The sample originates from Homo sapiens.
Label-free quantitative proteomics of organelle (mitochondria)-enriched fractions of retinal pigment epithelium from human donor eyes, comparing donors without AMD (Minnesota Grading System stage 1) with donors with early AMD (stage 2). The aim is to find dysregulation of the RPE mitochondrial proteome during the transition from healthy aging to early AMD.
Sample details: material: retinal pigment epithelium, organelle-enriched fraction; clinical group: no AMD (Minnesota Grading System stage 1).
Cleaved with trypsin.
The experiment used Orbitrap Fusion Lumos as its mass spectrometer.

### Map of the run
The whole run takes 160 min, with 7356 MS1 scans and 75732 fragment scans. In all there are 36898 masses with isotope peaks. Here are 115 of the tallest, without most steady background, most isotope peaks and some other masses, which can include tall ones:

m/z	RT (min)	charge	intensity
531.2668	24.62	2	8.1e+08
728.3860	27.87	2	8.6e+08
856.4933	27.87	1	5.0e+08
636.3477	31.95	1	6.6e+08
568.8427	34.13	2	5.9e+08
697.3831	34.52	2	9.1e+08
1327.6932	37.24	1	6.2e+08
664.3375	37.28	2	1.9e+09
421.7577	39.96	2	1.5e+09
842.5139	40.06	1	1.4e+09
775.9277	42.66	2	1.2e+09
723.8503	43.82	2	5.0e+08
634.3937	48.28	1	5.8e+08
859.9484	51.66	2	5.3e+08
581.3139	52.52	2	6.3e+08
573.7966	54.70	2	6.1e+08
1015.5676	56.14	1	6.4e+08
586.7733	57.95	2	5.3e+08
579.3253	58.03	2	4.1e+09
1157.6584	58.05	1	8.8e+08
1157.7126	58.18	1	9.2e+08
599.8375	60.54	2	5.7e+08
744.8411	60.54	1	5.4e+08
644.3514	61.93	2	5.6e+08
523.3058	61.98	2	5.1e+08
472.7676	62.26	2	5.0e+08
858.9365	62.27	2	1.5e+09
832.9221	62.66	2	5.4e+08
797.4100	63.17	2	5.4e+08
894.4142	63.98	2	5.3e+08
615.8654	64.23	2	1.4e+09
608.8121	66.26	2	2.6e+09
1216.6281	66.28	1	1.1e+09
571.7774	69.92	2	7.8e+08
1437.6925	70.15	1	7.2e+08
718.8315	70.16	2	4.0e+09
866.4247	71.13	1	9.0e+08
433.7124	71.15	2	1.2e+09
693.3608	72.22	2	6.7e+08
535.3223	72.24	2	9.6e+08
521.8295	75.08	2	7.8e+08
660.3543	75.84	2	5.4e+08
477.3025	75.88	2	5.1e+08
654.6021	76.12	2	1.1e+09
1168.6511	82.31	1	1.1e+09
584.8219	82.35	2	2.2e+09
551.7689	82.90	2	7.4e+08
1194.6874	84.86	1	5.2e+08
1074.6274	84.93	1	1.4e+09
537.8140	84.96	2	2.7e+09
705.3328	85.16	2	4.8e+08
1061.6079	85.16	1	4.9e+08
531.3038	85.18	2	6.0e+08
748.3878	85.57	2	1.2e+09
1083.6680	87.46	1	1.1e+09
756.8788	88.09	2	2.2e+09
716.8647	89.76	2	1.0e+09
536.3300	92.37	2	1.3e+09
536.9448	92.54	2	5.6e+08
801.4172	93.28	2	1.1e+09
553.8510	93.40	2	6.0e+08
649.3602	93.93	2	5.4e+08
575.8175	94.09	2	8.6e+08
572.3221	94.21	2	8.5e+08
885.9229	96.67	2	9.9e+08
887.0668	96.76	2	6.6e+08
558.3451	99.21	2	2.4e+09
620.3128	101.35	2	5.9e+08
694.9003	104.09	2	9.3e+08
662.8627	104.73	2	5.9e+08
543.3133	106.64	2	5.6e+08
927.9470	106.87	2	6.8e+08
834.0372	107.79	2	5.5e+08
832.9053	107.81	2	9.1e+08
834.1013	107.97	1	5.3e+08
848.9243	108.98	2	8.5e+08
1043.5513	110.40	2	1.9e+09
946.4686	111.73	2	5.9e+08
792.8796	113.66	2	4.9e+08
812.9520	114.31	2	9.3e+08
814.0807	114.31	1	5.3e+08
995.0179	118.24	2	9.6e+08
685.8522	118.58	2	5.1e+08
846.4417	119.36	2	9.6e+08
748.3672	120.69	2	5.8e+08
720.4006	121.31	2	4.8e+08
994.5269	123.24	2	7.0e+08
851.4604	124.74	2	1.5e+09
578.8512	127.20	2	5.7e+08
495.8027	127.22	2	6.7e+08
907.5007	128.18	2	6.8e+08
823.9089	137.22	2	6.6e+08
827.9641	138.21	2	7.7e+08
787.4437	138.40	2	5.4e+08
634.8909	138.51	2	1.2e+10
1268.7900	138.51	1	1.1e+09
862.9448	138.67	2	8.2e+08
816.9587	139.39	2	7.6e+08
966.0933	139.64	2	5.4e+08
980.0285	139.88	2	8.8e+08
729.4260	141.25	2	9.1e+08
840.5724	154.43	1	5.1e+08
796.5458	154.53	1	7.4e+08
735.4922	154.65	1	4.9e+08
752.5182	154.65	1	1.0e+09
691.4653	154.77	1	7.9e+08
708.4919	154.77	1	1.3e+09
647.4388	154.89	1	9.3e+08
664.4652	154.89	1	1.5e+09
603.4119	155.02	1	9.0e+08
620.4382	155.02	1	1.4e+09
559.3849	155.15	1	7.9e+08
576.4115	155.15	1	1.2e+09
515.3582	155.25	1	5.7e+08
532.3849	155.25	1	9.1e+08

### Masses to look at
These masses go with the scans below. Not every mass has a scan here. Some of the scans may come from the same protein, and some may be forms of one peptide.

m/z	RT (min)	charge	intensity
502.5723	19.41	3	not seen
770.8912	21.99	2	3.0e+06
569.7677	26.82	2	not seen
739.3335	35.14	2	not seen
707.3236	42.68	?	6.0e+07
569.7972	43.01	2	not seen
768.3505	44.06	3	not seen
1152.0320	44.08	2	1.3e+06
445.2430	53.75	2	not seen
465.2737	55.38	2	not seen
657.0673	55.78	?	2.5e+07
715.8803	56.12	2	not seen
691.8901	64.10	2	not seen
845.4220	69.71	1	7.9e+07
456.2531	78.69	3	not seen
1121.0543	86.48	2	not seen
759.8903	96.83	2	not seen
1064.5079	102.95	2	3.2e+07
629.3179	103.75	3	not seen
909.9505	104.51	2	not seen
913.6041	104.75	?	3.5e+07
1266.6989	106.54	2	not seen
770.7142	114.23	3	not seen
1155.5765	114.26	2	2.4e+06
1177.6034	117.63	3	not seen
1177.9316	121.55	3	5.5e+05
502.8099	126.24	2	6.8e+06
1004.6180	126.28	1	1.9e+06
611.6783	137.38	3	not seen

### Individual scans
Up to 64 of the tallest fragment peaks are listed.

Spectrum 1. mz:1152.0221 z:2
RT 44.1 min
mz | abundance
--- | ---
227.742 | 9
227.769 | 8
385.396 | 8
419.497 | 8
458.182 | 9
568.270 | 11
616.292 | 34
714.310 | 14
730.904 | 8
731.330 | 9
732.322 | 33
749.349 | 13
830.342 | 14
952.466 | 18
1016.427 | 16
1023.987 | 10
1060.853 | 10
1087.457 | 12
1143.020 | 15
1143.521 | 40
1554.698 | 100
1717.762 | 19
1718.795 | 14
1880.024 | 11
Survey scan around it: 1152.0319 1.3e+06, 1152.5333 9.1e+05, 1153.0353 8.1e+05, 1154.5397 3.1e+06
Sequence: QEAEKYPGAELAWC(cam)QEEHK (prob. 0.90)
Marked peaks: 830.342 (y6), 1016.427 (y7), 1087.457 (y8), 1554.698 (y13), 1717.762 (y14), 458.182 (b4), 749.349 (b6), 568.270 (b5-H2O), 731.330 (b6-H2O), 732.322 (b6-NH3), 1143.020 (parent-H2O²⁺), 1143.521 (parent-NH3²⁺)

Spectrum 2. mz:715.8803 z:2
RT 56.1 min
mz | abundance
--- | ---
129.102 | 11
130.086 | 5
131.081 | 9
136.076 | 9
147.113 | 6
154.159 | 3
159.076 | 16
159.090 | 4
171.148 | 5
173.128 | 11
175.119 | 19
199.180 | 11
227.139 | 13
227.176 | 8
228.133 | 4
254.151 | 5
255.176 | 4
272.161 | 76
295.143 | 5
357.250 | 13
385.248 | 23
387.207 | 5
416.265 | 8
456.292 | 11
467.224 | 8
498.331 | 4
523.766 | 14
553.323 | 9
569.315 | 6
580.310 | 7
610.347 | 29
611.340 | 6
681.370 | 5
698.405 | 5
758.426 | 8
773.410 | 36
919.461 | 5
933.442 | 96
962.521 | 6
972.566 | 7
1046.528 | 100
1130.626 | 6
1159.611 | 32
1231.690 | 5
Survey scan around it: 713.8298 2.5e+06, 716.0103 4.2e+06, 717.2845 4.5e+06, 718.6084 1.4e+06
Sequence: SALILC(cam)YGHVAAR (prob. 0.99)
Marked peaks: 175.119 (y1), 416.265 (y4), 553.323 (y5), 610.347 (y6), 773.410 (y7), 387.207 (y7²⁺), 933.442 (y8), 467.224 (y8²⁺), 1046.528 (y9), 523.766 (y9²⁺), 1159.611 (y10), 580.310 (y10²⁺), 159.076 (b2), 272.161 (b3), 385.248 (b4), 498.331 (b5), 254.151 (b3-H2O), 131.081 (a2), 357.250 (a4), 199.180 (internal LI-CO), 227.176 (internal LI), 136.076 (Y immonium)

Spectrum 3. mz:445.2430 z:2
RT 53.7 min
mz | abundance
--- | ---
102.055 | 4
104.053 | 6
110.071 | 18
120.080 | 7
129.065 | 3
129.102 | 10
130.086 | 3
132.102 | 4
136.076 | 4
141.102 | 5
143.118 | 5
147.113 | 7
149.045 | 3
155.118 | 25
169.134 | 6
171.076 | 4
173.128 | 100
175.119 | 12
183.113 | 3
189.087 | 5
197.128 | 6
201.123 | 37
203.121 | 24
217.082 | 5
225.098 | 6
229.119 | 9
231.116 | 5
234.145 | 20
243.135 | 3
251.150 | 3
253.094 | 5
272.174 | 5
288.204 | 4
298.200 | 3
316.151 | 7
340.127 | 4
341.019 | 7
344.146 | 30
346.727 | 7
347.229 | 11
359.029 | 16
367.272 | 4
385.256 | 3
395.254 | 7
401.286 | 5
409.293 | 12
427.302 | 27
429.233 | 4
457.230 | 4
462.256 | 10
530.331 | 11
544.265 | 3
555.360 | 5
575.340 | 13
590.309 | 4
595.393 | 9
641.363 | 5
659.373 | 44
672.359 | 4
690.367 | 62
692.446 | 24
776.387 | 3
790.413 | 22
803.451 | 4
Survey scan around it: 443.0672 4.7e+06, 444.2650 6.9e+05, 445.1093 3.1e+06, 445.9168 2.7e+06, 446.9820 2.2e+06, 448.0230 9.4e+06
Sequence: VMEELLR (prob. 0.99)
Marked peaks: 175.119 (y1), 288.204 (y2), 401.286 (y3), 530.331 (y4), 659.373 (y5), 790.413 (y6), 231.116 (b2), 641.363 (y5-H2O), 203.121 (a2), 102.055 (E immonium), 104.053 (M immonium)
Another precursor seems to contribute: SLDLDISK/2 at m/z 445.74, with 147.113 (y1), 201.123 (b2), 234.145 (y2), 316.151 (b3), 347.229 (y3), 429.233 (b4), 462.256 (y4), 544.265 (b5), 575.340 (y5), 690.367 (y6), 803.451 (y7)

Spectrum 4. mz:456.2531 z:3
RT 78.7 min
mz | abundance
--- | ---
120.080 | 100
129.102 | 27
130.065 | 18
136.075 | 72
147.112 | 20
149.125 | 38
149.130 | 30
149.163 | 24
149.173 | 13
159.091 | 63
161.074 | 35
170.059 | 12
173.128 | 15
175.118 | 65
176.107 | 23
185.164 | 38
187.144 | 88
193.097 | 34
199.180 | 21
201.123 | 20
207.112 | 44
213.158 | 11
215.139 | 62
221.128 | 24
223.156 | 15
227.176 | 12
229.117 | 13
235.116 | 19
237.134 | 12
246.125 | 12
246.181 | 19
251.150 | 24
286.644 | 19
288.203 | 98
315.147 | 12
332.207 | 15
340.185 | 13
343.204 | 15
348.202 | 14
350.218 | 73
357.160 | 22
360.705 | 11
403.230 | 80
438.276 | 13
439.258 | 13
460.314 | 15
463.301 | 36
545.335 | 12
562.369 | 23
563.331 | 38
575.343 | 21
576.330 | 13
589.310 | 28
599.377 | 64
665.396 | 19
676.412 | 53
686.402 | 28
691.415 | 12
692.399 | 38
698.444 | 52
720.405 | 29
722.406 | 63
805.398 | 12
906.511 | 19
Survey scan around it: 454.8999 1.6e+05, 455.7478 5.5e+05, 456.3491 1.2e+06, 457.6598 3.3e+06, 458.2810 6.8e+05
Sequence: LVHLVESWDLR (prob. 0.99)
Marked peaks: 175.118 (y1), 288.203 (y2), 403.230 (y3), 589.310 (y4), 213.158 (b2), 350.218 (b3), 463.301 (b4), 562.369 (b5), 691.415 (b6), 286.644 (y4-NH3²⁺), 332.207 (b3-H2O), 185.164 (a2), 159.091 (W immonium)

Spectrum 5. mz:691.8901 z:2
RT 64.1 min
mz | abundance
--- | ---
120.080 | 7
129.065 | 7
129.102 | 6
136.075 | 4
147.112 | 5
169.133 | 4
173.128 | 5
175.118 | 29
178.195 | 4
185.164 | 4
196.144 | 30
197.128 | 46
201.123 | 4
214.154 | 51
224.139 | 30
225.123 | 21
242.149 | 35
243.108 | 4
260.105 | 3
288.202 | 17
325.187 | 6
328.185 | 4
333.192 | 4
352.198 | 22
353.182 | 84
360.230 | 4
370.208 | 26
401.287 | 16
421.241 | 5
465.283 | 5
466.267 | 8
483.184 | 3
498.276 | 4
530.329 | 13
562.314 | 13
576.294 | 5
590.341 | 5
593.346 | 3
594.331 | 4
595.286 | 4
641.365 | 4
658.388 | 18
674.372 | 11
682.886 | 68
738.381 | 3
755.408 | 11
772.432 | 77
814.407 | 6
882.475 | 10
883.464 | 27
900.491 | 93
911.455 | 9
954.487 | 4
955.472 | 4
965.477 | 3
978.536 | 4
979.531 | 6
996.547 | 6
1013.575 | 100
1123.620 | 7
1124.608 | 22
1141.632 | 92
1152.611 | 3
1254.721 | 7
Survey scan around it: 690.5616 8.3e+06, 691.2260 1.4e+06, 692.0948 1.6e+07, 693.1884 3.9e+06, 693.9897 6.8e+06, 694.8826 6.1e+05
Sequence: QLQLQNQELLR (prob. 0.99)
Marked peaks: 175.118 (y1), 288.202 (y2), 401.287 (y3), 530.329 (y4), 658.388 (y5), 772.432 (y6), 900.491 (y7), 1013.575 (y8), 1141.632 (y9), 1254.721 (y10), 242.149 (b2), 370.208 (b3), 641.365 (y5-NH3), 755.408 (y6-NH3), 882.475 (y7-H2O), 883.464 (y7-NH3), 996.547 (y8-NH3), 1123.620 (y9-H2O), 1124.608 (y9-NH3), 562.314 (y9-H2O²⁺), 224.139 (b2-H2O), 225.123 (b2-NH3), 352.198 (b3-H2O), 353.182 (b3-NH3), 465.283 (b4-H2O), 466.267 (b4-NH3), 593.346 (b5-H2O), 965.477 (b8-NH3), 214.154 (a2), 682.886 (parent-H2O²⁺), 243.108 (internal QN)

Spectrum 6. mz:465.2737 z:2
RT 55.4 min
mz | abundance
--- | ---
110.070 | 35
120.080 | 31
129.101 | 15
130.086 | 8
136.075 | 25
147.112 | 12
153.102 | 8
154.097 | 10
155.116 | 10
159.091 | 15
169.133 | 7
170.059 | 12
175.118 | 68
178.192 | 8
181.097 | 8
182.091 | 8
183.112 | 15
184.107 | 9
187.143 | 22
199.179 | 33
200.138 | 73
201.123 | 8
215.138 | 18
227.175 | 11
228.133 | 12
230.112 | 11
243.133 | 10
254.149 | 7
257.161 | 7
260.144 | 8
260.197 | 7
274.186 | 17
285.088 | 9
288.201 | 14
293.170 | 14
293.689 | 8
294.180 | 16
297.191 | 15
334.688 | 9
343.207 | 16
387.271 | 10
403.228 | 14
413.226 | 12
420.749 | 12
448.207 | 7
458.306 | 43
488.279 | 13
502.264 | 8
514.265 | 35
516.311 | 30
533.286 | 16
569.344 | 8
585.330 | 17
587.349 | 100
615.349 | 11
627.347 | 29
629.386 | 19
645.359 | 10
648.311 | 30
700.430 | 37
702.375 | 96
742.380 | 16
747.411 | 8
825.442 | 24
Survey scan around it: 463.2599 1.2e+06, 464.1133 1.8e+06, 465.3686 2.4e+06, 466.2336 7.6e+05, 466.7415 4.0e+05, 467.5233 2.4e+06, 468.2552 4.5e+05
Sequence: AGTLEALVR (prob. 0.99)
Marked peaks: 175.118 (y1), 274.186 (y2), 387.271 (y3), 458.306 (y4), 587.349 (y5), 294.180 (y5²⁺), 700.430 (y6), 230.112 (b3), 257.161 (y2-NH3), 569.344 (y5-H2O), 420.749 (y8-H2O²⁺)

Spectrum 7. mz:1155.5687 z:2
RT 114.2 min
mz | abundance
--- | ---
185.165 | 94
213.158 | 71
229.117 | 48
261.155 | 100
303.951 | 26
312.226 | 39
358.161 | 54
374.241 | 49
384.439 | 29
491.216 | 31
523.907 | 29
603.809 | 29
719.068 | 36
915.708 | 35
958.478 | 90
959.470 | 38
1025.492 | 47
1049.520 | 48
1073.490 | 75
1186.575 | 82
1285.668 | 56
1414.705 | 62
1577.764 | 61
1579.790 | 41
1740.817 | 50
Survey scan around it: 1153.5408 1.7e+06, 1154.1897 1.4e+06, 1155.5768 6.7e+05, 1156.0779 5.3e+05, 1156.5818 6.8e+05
Sequence: LVVEEYYEVLDHC(cam)SSILNK (prob. 0.99)
Marked peaks: 261.155 (y2), 374.241 (y3), 958.478 (y8), 1073.490 (y9), 1186.575 (y10), 1285.668 (y11), 1414.705 (y12), 1577.764 (y13), 1740.817 (y14), 213.158 (b2), 312.226 (b3), 1025.492 (b8), 185.165 (a2), 229.117 (internal VE), 358.161 (internal VEE)

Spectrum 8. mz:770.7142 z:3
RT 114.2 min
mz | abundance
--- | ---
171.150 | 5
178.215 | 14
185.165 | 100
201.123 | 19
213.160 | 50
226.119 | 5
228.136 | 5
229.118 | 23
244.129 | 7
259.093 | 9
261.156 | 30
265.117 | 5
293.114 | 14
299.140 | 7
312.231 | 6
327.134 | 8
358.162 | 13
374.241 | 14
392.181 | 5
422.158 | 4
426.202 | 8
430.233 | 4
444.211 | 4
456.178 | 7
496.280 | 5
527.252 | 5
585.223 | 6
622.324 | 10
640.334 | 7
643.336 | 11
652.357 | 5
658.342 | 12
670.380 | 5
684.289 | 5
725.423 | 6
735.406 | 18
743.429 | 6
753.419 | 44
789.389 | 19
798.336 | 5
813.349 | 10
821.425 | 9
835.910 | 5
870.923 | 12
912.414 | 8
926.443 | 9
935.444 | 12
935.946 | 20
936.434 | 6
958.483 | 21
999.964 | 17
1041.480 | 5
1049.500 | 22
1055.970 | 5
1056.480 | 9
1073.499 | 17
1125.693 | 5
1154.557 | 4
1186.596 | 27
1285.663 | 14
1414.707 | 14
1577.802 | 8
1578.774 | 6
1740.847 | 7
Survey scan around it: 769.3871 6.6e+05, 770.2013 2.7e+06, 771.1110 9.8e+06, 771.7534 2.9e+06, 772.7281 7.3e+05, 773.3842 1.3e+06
The same neutral mass as scan 7, at another charge and at about the same time. Recurring here: that scan's b3, y2, y3, y8, y10, y11, y12 and y14.
Sequence: LVVEEYYEVLDHC(cam)SSILNK (prob. 0.99)
Marked peaks: 261.156 (y2), 374.241 (y3), 821.425 (y7), 958.483 (y8), 1186.596 (y10), 1285.663 (y11), 643.336 (y11²⁺), 1414.707 (y12), 789.389 (y13²⁺), 1740.847 (y14), 870.923 (y14²⁺), 935.444 (y15²⁺), 999.964 (y16²⁺), 1049.500 (y17²⁺), 213.160 (b2), 312.231 (b3), 912.414 (b15²⁺), 244.129 (y2-NH3), 1056.480 (y9-NH3), 926.443 (y15-H2O²⁺), 185.165 (a2), 201.123 (internal SI), 228.136 (internal LN), 229.118 (internal VE), 259.093 (internal EE), 293.114 (internal EY), 299.140 (internal YY-CO), 327.134 (internal YY), 358.162 (internal VEE), 392.181 (internal YEV), 422.158 (internal EEY), 456.178 (internal EYY), 585.223 (internal EEYY), 935.946 (y15²⁺ iso1)

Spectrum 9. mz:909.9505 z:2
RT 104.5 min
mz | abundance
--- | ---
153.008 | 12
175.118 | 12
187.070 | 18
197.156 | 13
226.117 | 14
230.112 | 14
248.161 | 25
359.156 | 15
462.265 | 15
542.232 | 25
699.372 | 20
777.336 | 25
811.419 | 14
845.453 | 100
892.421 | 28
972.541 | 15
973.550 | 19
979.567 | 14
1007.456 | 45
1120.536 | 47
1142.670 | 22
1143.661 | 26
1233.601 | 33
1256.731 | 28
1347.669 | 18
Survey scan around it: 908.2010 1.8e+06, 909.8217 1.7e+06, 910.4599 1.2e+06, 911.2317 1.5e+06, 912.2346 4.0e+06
Sequence: TAGELNLLDSDLDVDTK (prob. 0.99)
Marked peaks: 248.161 (y2), 462.265 (y4), 892.421 (y8), 1007.456 (y9), 1120.536 (y10), 1233.601 (y11), 1347.669 (y12), 230.112 (b3), 359.156 (b4), 699.372 (b7), 187.070 (internal GE)

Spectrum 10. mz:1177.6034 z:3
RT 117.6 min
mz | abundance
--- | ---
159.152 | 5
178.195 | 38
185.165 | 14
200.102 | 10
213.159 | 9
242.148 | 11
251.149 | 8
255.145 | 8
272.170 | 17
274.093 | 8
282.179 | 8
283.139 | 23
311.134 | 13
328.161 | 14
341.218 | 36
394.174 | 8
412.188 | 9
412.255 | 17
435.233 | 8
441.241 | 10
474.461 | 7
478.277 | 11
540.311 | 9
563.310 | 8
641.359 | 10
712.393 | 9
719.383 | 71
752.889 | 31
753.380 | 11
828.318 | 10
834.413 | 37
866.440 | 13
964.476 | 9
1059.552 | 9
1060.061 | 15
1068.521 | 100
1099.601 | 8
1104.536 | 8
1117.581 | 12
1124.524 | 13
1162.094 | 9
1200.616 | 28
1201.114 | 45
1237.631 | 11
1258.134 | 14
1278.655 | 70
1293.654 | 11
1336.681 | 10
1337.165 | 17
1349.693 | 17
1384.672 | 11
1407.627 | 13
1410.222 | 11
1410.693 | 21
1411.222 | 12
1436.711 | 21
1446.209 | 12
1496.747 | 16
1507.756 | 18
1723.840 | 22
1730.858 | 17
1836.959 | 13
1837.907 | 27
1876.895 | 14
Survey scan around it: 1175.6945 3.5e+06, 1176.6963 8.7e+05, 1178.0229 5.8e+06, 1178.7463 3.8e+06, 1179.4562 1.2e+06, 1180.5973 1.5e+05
Sequence: VIQAQTAFSANPANPAILSEASAPIPHDGNLYPR (prob. 0.99)
Marked peaks: 272.170 (y2), 435.233 (y3), 719.383 (y6), 834.413 (y7), 1068.521 (y9), 1278.655 (y11), 1349.693 (y12), 1436.711 (y13), 1507.756 (y14), 1723.840 (y16), 1059.552 (y20²⁺), 1200.616 (y23²⁺), 1336.681 (y26²⁺), 1410.222 (y27²⁺), 213.159 (b2), 341.218 (b3), 412.255 (b4), 540.311 (b5), 641.359 (b6), 712.393 (b7), 255.145 (y2-NH3), 185.165 (a2), 200.102 (internal QA), 242.148 (internal IQ), 282.179 (internal PAI), 283.139 (internal ANP), 328.161 (internal QAQ), 1060.061 (y20²⁺ iso1), 1201.114 (y23²⁺ iso1)

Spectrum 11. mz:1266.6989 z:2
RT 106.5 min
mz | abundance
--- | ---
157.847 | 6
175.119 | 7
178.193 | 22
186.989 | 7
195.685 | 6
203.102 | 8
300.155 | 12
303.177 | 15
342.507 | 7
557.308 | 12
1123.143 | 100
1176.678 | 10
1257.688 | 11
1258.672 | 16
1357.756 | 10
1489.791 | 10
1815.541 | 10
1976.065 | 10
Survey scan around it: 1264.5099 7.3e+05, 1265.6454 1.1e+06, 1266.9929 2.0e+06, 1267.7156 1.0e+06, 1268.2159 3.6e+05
Sequence: ATDLRPIYISVQPPSLHVLEQR (prob. 0.90)
Marked peaks: 175.119 (y1), 303.177 (y2), 1489.791 (y13), 1976.065 (y17), 1123.143 (y19²⁺), 557.308 (b5), 1357.756 (b12), 1257.688 (parent-H2O²⁺)

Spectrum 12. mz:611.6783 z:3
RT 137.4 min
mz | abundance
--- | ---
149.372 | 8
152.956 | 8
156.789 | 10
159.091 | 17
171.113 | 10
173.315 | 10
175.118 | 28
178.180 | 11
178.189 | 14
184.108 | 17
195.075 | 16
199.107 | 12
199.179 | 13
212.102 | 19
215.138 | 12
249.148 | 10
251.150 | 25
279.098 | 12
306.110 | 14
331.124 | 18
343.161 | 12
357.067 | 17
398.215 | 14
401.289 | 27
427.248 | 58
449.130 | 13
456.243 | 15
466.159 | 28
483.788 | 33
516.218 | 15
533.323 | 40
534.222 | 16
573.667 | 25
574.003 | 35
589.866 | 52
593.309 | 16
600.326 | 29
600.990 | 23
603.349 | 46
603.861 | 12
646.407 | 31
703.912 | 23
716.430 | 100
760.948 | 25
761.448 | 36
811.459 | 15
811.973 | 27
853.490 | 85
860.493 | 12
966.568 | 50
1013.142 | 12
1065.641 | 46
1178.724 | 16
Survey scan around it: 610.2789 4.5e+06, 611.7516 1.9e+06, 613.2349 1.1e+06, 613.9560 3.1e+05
Sequence: NPTNDLLVLHLSDLIR (prob. 0.99)
Marked peaks: 175.118 (y1), 401.289 (y3), 603.349 (y5), 716.430 (y6), 853.490 (y7), 427.248 (y7²⁺), 966.568 (y8), 483.788 (y8²⁺), 1065.641 (y9), 533.323 (y9²⁺), 1178.724 (y10), 589.866 (y10²⁺), 646.407 (y11²⁺), 703.912 (y12²⁺), 760.948 (y13²⁺), 811.459 (y14²⁺), 573.667 (y15³⁺), 212.102 (b2), 195.075 (b2-NH3), 184.108 (a2), 171.113 (internal PT-CO), 199.107 (internal PT), 251.150 (internal LH), 331.124 (internal TND), 343.161 (internal NDL), 456.243 (internal NDLL), 574.003 (y15³⁺ iso1), 761.448 (y13²⁺ iso1)

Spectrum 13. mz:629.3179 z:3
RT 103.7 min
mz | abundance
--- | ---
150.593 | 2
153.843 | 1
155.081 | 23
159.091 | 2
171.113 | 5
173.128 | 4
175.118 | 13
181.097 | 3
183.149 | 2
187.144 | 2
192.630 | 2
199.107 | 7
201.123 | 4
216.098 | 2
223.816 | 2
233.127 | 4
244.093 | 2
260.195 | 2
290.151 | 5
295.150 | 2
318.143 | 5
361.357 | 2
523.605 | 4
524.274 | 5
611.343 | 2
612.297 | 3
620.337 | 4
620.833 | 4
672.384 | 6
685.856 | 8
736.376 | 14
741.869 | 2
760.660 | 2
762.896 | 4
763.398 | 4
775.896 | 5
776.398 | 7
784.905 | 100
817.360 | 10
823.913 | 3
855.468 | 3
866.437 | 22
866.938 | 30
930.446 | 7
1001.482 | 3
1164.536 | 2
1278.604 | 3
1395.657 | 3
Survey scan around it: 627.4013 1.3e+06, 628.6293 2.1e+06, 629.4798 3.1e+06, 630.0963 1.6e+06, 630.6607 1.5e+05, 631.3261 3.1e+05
Sequence: GPYPTMYTFRPWTIR (prob. 0.99)
Marked peaks: 175.118 (y1), 672.384 (y5), 620.337 (y9²⁺), 685.856 (y10²⁺), 736.376 (y11²⁺), 784.905 (y12²⁺), 523.605 (y12³⁺), 866.437 (y13²⁺), 155.081 (b2), 318.143 (b3), 775.896 (y12-H2O²⁺), 776.398 (y12-NH3²⁺), 290.151 (a3), 171.113 (internal PT-CO), 181.097 (internal PT-H2O), 199.107 (internal PT), 159.091 (W immonium), 620.833 (y9²⁺ iso1), 866.938 (y13²⁺ iso1)

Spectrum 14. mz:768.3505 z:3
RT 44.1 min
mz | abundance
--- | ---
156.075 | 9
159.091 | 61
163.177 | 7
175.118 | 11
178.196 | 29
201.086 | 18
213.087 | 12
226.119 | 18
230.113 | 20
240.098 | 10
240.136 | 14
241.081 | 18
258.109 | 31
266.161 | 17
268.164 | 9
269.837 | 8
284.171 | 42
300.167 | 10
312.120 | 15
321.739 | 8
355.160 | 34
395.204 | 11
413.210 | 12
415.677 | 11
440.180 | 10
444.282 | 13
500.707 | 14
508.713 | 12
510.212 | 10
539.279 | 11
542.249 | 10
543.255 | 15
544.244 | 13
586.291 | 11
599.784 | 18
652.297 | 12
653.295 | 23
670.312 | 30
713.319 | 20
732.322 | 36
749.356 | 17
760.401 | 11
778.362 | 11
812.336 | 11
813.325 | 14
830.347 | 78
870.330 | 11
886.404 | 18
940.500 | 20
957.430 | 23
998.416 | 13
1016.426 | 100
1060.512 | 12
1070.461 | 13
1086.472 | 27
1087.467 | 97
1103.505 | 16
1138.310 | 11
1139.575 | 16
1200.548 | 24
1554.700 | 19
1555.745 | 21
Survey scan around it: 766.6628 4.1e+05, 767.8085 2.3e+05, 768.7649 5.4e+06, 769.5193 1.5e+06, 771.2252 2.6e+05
Same neutral mass as scan 1, in a different charge state and at about the same time. Recurring here: scan 1's b6, y6, y7, y8 and y13.
Sequence: QEAEKYPGAELAWC(cam)QEEHK (prob. 0.99)
Marked peaks: 284.171 (y2), 413.210 (y3), 542.249 (y4), 670.312 (y5), 830.347 (y6), 415.677 (y6²⁺), 1016.426 (y7), 508.713 (y7²⁺), 1087.467 (y8), 544.244 (y8²⁺), 1200.548 (y9), 1554.700 (y13), 258.109 (b2), 586.291 (b5), 749.356 (b6), 1103.505 (b10), 266.161 (y2-H2O), 395.204 (y3-H2O), 652.297 (y5-H2O), 653.295 (y5-NH3), 812.336 (y6-H2O), 813.325 (y6-NH3), 998.416 (y7-H2O), 240.098 (b2-H2O), 241.081 (b2-NH3), 312.120 (b3-NH3), 440.180 (b4-H2O), 732.322 (b6-NH3), 886.404 (b8-NH3), 957.430 (b9-NH3), 1086.472 (b10-NH3), 543.255 (b10-H2O²⁺), 599.784 (b11-H2O²⁺), 1070.461 (b18-NH3²⁺), 230.113 (a2), 201.086 (internal EA), 226.119 (internal PGA), 355.160 (internal PGAE), 539.279 (internal PGAELA), 159.091 (W immonium)

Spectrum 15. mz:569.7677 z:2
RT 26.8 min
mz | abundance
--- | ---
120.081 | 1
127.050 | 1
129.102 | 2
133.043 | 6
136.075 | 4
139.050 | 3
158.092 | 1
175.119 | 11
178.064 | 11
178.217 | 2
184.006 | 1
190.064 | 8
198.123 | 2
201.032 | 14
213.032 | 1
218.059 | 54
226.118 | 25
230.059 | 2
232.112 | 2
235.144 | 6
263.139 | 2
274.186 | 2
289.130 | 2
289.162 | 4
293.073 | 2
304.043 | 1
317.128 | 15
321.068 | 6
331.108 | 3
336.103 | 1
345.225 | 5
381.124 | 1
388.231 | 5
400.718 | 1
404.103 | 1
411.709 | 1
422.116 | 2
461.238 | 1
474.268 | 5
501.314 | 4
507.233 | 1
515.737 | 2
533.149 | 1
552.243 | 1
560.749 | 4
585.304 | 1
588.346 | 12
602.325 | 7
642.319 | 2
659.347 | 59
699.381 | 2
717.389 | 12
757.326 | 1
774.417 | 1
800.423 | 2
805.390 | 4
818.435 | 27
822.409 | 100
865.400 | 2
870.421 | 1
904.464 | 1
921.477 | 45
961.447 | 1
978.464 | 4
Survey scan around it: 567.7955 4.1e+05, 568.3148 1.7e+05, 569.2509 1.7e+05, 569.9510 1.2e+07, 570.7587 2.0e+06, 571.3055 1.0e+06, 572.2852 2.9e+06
Sequence: GC(cam)VYGQEAVR (prob. 0.99)
Marked peaks: 175.119 (y1), 274.186 (y2), 345.225 (y3), 474.268 (y4), 602.325 (y5), 659.347 (y6), 822.409 (y7), 411.709 (y7²⁺), 921.477 (y8), 461.238 (y8²⁺), 218.059 (b2), 317.128 (b3), 158.092 (y1-NH3), 585.304 (y5-NH3), 642.319 (y6-NH3), 805.390 (y7-NH3), 190.064 (a2), 289.130 (a3), 235.144 (internal VY-CO), 263.139 (internal VY), 133.043 (C(cam) immonium), 136.075 (Y immonium)
Another precursor seems to contribute: C(cam)C(cam)TESLVNR/2 at m/z 569.75, with 289.162 (y2), 321.068 (b2), 388.231 (y3), 422.116 (b3), 501.314 (y4), 588.346 (y5), 717.389 (y6), 818.435 (y7), 978.464 (y8)

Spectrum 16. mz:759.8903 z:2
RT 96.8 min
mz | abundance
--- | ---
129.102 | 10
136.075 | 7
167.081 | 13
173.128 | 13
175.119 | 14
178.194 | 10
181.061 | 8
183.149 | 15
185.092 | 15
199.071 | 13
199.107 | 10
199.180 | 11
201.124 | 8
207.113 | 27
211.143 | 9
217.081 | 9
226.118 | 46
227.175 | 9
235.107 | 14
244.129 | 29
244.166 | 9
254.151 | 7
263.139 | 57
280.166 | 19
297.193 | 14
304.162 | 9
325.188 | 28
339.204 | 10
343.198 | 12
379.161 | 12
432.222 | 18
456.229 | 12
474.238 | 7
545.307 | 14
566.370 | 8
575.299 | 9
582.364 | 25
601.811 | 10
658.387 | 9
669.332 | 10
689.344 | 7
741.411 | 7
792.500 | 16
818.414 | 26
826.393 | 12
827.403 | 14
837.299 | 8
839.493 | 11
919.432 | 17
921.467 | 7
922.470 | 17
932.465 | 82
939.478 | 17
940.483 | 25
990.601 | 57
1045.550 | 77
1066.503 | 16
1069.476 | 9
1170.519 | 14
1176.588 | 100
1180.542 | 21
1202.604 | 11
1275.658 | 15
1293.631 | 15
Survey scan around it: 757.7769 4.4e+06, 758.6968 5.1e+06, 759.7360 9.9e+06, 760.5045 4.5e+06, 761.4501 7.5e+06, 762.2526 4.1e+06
Sequence: AATVMINC(cam)LLQER (prob. 0.99)
Marked peaks: 175.119 (y1), 304.162 (y2), 432.222 (y3), 545.307 (y4), 658.387 (y5), 818.414 (y6), 932.465 (y7), 1045.550 (y8), 1176.588 (y9), 1275.658 (y10), 244.129 (b3), 343.198 (b4), 474.238 (b5), 226.118 (b3-H2O), 325.188 (b4-H2O), 456.229 (b5-H2O), 173.128 (internal TV-CO), 199.180 (internal LL-CO), 201.124 (internal TV), 227.175 (internal LL)

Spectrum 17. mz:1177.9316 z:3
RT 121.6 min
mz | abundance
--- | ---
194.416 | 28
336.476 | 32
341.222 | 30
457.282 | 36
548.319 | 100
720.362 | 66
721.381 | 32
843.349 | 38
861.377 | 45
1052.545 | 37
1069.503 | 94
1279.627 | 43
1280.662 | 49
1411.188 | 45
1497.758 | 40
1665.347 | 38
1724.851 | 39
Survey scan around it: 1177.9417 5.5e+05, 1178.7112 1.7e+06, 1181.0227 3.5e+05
Relative to scan 10, this peptide measures about 0.98 Da heavier. Shared peaks include scan 10's b3. Moved by the same mass: scan 10's y6 to 720.362, y9 to 1069.503, y11 to 1279.627, y16 to 1724.851.
Sequence: VIQAQTAFSANPANPAILSEASAPIPHDGN(deam)LYPR (prob. 0.60); or something unlisted (prob. 0.40)
Marked peaks: 548.319 (y4), 720.362 (y6), 1069.503 (y9), 1279.627 (y11), 1724.851 (y16), 341.222 (b3)

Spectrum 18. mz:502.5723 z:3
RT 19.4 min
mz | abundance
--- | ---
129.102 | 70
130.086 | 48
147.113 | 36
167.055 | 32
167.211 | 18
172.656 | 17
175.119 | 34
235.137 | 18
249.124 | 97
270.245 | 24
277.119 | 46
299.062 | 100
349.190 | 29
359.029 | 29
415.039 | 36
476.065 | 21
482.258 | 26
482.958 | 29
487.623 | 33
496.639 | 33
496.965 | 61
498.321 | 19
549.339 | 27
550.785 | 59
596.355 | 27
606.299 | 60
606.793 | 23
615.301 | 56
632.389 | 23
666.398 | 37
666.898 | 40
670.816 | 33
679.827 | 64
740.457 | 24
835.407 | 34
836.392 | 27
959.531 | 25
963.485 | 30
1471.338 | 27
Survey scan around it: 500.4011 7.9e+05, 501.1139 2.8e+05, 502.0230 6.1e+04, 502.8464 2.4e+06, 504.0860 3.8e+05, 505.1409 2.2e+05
Sequence: FEEHKNEKDMAK (prob. 0.99)
Marked peaks: 147.113 (y1), 349.190 (y3), 835.407 (y7), 963.485 (y8), 482.258 (y8²⁺), 550.785 (y9²⁺), 615.301 (y10²⁺), 679.827 (y11²⁺), 277.119 (b2), 129.102 (y1-H2O), 130.086 (y1-NH3), 606.299 (y10-H2O²⁺), 606.793 (y10-NH3²⁺), 670.816 (y11-H2O²⁺), 249.124 (a2)

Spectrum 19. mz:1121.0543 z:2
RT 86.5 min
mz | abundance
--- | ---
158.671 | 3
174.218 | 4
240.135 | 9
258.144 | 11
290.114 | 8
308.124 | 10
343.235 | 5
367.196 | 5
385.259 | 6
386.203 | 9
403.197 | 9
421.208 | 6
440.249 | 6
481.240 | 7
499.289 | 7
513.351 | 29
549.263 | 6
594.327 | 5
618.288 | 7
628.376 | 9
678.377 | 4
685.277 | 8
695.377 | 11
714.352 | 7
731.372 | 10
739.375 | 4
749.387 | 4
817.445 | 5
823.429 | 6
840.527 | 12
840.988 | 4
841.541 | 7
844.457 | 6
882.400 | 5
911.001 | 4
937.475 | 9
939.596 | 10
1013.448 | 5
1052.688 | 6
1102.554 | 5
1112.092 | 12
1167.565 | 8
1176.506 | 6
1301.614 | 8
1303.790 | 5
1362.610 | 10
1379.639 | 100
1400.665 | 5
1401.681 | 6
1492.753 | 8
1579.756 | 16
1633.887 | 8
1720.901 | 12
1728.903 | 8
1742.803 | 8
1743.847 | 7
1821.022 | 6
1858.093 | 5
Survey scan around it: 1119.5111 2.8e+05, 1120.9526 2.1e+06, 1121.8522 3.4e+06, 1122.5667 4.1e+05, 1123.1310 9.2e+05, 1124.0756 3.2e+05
Sequence: ISGLQYSIPDTENQTLNYGK (prob. 0.99)
Marked peaks: 367.196 (y3), 481.240 (y4), 594.327 (y5), 695.377 (y6), 823.429 (y7), 937.475 (y8), 1167.565 (y10), 1379.639 (y12), 1492.753 (y13), 1579.756 (y14), 1742.803 (y15), 258.144 (b3), 499.289 (b5), 749.387 (b7), 1362.610 (y12-NH3), 240.135 (b3-H2O), 731.372 (b7-H2O), 844.457 (b8-H2O), 1400.665 (b13-H2O), 1743.847 (b16-NH3), 386.203 (internal SGLQ), 685.277 (internal PDTENQ)

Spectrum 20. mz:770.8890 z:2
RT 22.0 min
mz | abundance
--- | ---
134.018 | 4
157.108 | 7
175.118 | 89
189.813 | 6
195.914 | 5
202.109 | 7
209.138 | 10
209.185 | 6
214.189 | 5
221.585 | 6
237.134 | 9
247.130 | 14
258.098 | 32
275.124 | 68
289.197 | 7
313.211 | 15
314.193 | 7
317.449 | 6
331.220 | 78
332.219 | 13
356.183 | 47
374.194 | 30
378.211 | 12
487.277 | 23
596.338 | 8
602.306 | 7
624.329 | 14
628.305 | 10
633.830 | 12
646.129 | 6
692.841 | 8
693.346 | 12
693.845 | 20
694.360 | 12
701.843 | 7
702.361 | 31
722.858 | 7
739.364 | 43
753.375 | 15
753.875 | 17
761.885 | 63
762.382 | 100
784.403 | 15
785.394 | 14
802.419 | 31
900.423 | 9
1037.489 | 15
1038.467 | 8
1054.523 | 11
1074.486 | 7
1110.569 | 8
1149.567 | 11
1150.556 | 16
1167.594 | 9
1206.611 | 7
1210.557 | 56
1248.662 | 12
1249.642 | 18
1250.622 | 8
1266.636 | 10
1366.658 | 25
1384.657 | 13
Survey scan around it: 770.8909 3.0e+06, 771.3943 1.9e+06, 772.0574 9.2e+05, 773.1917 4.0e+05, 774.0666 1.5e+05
Sequence: HHVLHDQEVDRR (prob. 0.99)
Marked peaks: 175.118 (y1), 331.220 (y2), 802.419 (y6), 1167.594 (y9), 633.830 (y10²⁺), 702.361 (y11²⁺), 275.124 (b2), 374.194 (b3), 487.277 (b4), 624.329 (b5), 739.364 (b6), 1210.557 (b10), 1366.658 (b11), 157.108 (y1-H2O), 313.211 (y2-H2O), 314.193 (y2-NH3), 784.403 (y6-H2O), 785.394 (y6-NH3), 900.423 (y7-NH3), 1149.567 (y9-H2O), 1150.556 (y9-NH3), 693.346 (y11-H2O²⁺), 693.845 (y11-NH3²⁺), 356.183 (b3-H2O), 247.130 (a2), 596.338 (a5), 761.885 (parent-H2O²⁺), 762.382 (parent-NH3²⁺), 209.138 (internal HV-CO), 237.134 (internal HV)

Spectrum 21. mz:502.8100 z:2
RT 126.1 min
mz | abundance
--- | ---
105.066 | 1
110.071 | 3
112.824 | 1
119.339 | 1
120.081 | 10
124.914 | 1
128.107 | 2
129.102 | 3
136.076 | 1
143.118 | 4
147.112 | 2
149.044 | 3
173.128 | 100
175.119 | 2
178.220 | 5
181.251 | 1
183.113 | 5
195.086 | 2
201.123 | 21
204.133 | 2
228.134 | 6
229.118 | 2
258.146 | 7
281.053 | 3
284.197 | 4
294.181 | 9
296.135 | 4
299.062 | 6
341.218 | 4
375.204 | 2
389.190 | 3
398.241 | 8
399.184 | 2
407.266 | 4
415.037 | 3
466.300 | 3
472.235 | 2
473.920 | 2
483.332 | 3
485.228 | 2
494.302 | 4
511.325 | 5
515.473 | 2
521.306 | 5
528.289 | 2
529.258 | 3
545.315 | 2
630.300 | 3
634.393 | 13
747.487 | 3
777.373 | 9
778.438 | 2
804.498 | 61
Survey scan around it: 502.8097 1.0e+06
Sequence: SIGILNIFK (prob. 0.99)
Marked peaks: 147.112 (y1), 294.181 (y2), 407.266 (y3), 521.306 (y4), 634.393 (y5), 804.498 (y7), 201.123 (b2), 258.146 (b3), 129.102 (y1-H2O), 183.113 (b2-H2O), 466.300 (b5-H2O), 173.128 (a2), 494.302 (parent-NH3²⁺), 228.134 (internal LN), 284.197 (internal IGI), 341.218 (internal ILN), 375.204 (internal NIF), 398.241 (internal GILN), 120.081 (F immonium)

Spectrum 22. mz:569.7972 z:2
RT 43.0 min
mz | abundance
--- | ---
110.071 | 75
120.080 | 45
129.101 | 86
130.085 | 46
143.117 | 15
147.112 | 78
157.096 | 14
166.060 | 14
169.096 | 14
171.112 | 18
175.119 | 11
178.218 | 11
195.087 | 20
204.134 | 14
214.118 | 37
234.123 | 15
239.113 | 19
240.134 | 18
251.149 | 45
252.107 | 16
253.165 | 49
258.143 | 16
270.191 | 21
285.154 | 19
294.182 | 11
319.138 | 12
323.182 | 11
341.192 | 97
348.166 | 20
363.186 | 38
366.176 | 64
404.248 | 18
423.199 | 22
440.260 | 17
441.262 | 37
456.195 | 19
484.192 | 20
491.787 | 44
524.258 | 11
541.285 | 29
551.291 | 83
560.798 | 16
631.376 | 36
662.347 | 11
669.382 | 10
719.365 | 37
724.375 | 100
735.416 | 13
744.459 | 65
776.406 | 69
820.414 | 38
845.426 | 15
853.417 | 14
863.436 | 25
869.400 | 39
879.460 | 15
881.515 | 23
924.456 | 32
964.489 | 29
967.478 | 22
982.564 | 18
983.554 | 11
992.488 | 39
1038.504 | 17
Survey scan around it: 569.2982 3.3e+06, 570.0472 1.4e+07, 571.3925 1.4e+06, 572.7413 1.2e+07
Sequence: IRPFFDSEK (prob. 0.95)
Marked peaks: 147.112 (y1), 363.186 (y3), 869.400 (y7), 270.191 (b2), 776.406 (b6), 863.436 (b7), 992.488 (b8), 129.101 (y1-H2O), 130.085 (y1-NH3), 258.143 (y2-H2O), 253.165 (b2-NH3), 845.426 (b7-H2O), 964.489 (a8), 120.080 (F immonium)
Another precursor seems to contribute: GVTHLNISGLK/2 at m/z 569.83, with 157.096 (b2), 404.248 (y4), 631.376 (y6), 735.416 (b7), 744.459 (y7), 879.460 (b9), 881.515 (y8), 982.564 (y9)

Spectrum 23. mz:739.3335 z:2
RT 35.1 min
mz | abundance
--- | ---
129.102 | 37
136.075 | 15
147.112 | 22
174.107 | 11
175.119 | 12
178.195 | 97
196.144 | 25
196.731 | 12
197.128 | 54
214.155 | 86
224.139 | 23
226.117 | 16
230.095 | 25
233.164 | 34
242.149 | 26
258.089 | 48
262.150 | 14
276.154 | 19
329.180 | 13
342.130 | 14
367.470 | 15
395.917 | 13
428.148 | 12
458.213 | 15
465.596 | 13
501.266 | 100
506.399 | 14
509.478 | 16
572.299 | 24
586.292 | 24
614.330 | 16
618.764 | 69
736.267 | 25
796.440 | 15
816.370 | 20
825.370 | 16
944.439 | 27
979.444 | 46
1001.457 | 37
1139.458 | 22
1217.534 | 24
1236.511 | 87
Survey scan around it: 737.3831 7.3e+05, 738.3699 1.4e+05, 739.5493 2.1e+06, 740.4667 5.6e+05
Sequence: QLPC(cam)YDEAPQEK (prob. 0.99)
Marked peaks: 147.112 (y1), 276.154 (y2), 501.266 (y4), 572.299 (y5), 816.370 (y7), 979.444 (y8), 1139.458 (y9), 1236.511 (y10), 618.764 (y10²⁺), 242.149 (b2), 129.102 (y1-H2O), 224.139 (b2-H2O), 214.155 (a2), 226.117 (internal PQ), 230.095 (internal PC(cam)-CO), 258.089 (internal PC(cam)), 136.075 (Y immonium)

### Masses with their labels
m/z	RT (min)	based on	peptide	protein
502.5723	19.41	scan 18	FEEHKNEKDMAK	NDUFB9
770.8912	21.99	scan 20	HHVLHDQEVDRR	OGDHL
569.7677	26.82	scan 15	GC(cam)VYGQEAVR	FAAH
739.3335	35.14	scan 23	QLPC(cam)YDEAPQEK	MROH1
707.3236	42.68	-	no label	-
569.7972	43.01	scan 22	IRPFFDSEK	MROH1
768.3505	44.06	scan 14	QEAEKYPGAELAWC(cam)QEEHK	OGDHL
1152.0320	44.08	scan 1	QEAEKYPGAELAWC(cam)QEEHK	OGDHL
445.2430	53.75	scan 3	VMEELLR	MROH1
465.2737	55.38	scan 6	AGTLEALVR	RGL2
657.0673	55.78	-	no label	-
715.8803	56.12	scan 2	SALILC(cam)YGHVAAR	MROH1
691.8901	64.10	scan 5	QLQLQNQELLR	KIAA1217
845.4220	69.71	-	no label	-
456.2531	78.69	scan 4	LVHLVESWDLR	MROH1
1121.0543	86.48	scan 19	ISGLQYSIPDTENQTLNYGK	KIAA1217
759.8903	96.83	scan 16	AATVMINC(cam)LLQER	MROH1
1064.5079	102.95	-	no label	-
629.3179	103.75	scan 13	GPYPTMYTFRPWTIR	MMUT
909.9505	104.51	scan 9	TAGELNLLDSDLDVDTK	SYNJ2
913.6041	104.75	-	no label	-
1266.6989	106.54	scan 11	ATDLRPIYISVQPPSLHVLEQR	GUK1
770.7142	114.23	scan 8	LVVEEYYEVLDHC(cam)SSILNK	AIP
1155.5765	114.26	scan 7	LVVEEYYEVLDHC(cam)SSILNK	AIP
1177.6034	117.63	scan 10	VIQAQTAFSANPANPAILSEASAPIPHDGNLYPR	SDCBP
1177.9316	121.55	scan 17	VIQAQTAFSANPANPAILSEASAPIPHDGN(deam)LYPR (uncertain)	SDCBP, if the peptide is right
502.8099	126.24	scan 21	SIGILNIFK	MROH1
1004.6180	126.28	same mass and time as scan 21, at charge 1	SIGILNIFK	MROH1
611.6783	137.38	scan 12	NPTNDLLVLHLSDLIR	HEATR5B

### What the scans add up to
- Scans 1, 14 and 20: 2 peptides of 2-oxoglutarate dehydrogenase-like, mitochondrial (OGDHL, Q9ULD0). These scans cover residues 674-685 and 929-947 of its 1010 residues.
- Scans 2, 3, 4, 16, 21, 22 and 23: 7 peptides of Maestro heat-like repeat-containing protein family member 1 (MROH1, Q8NDA8). These scans cover residues 125-131, 634-645, 718-726, 738-750, 1072-1084, 1434-1444 and 1454-1462 of its 1641 residues.
- Scans 5 and 19: 2 peptides of Sickle tail protein homolog (KIAA1217, Q5T5P2). These scans cover residues 665-675 and 1286-1305 of its 1943 residues.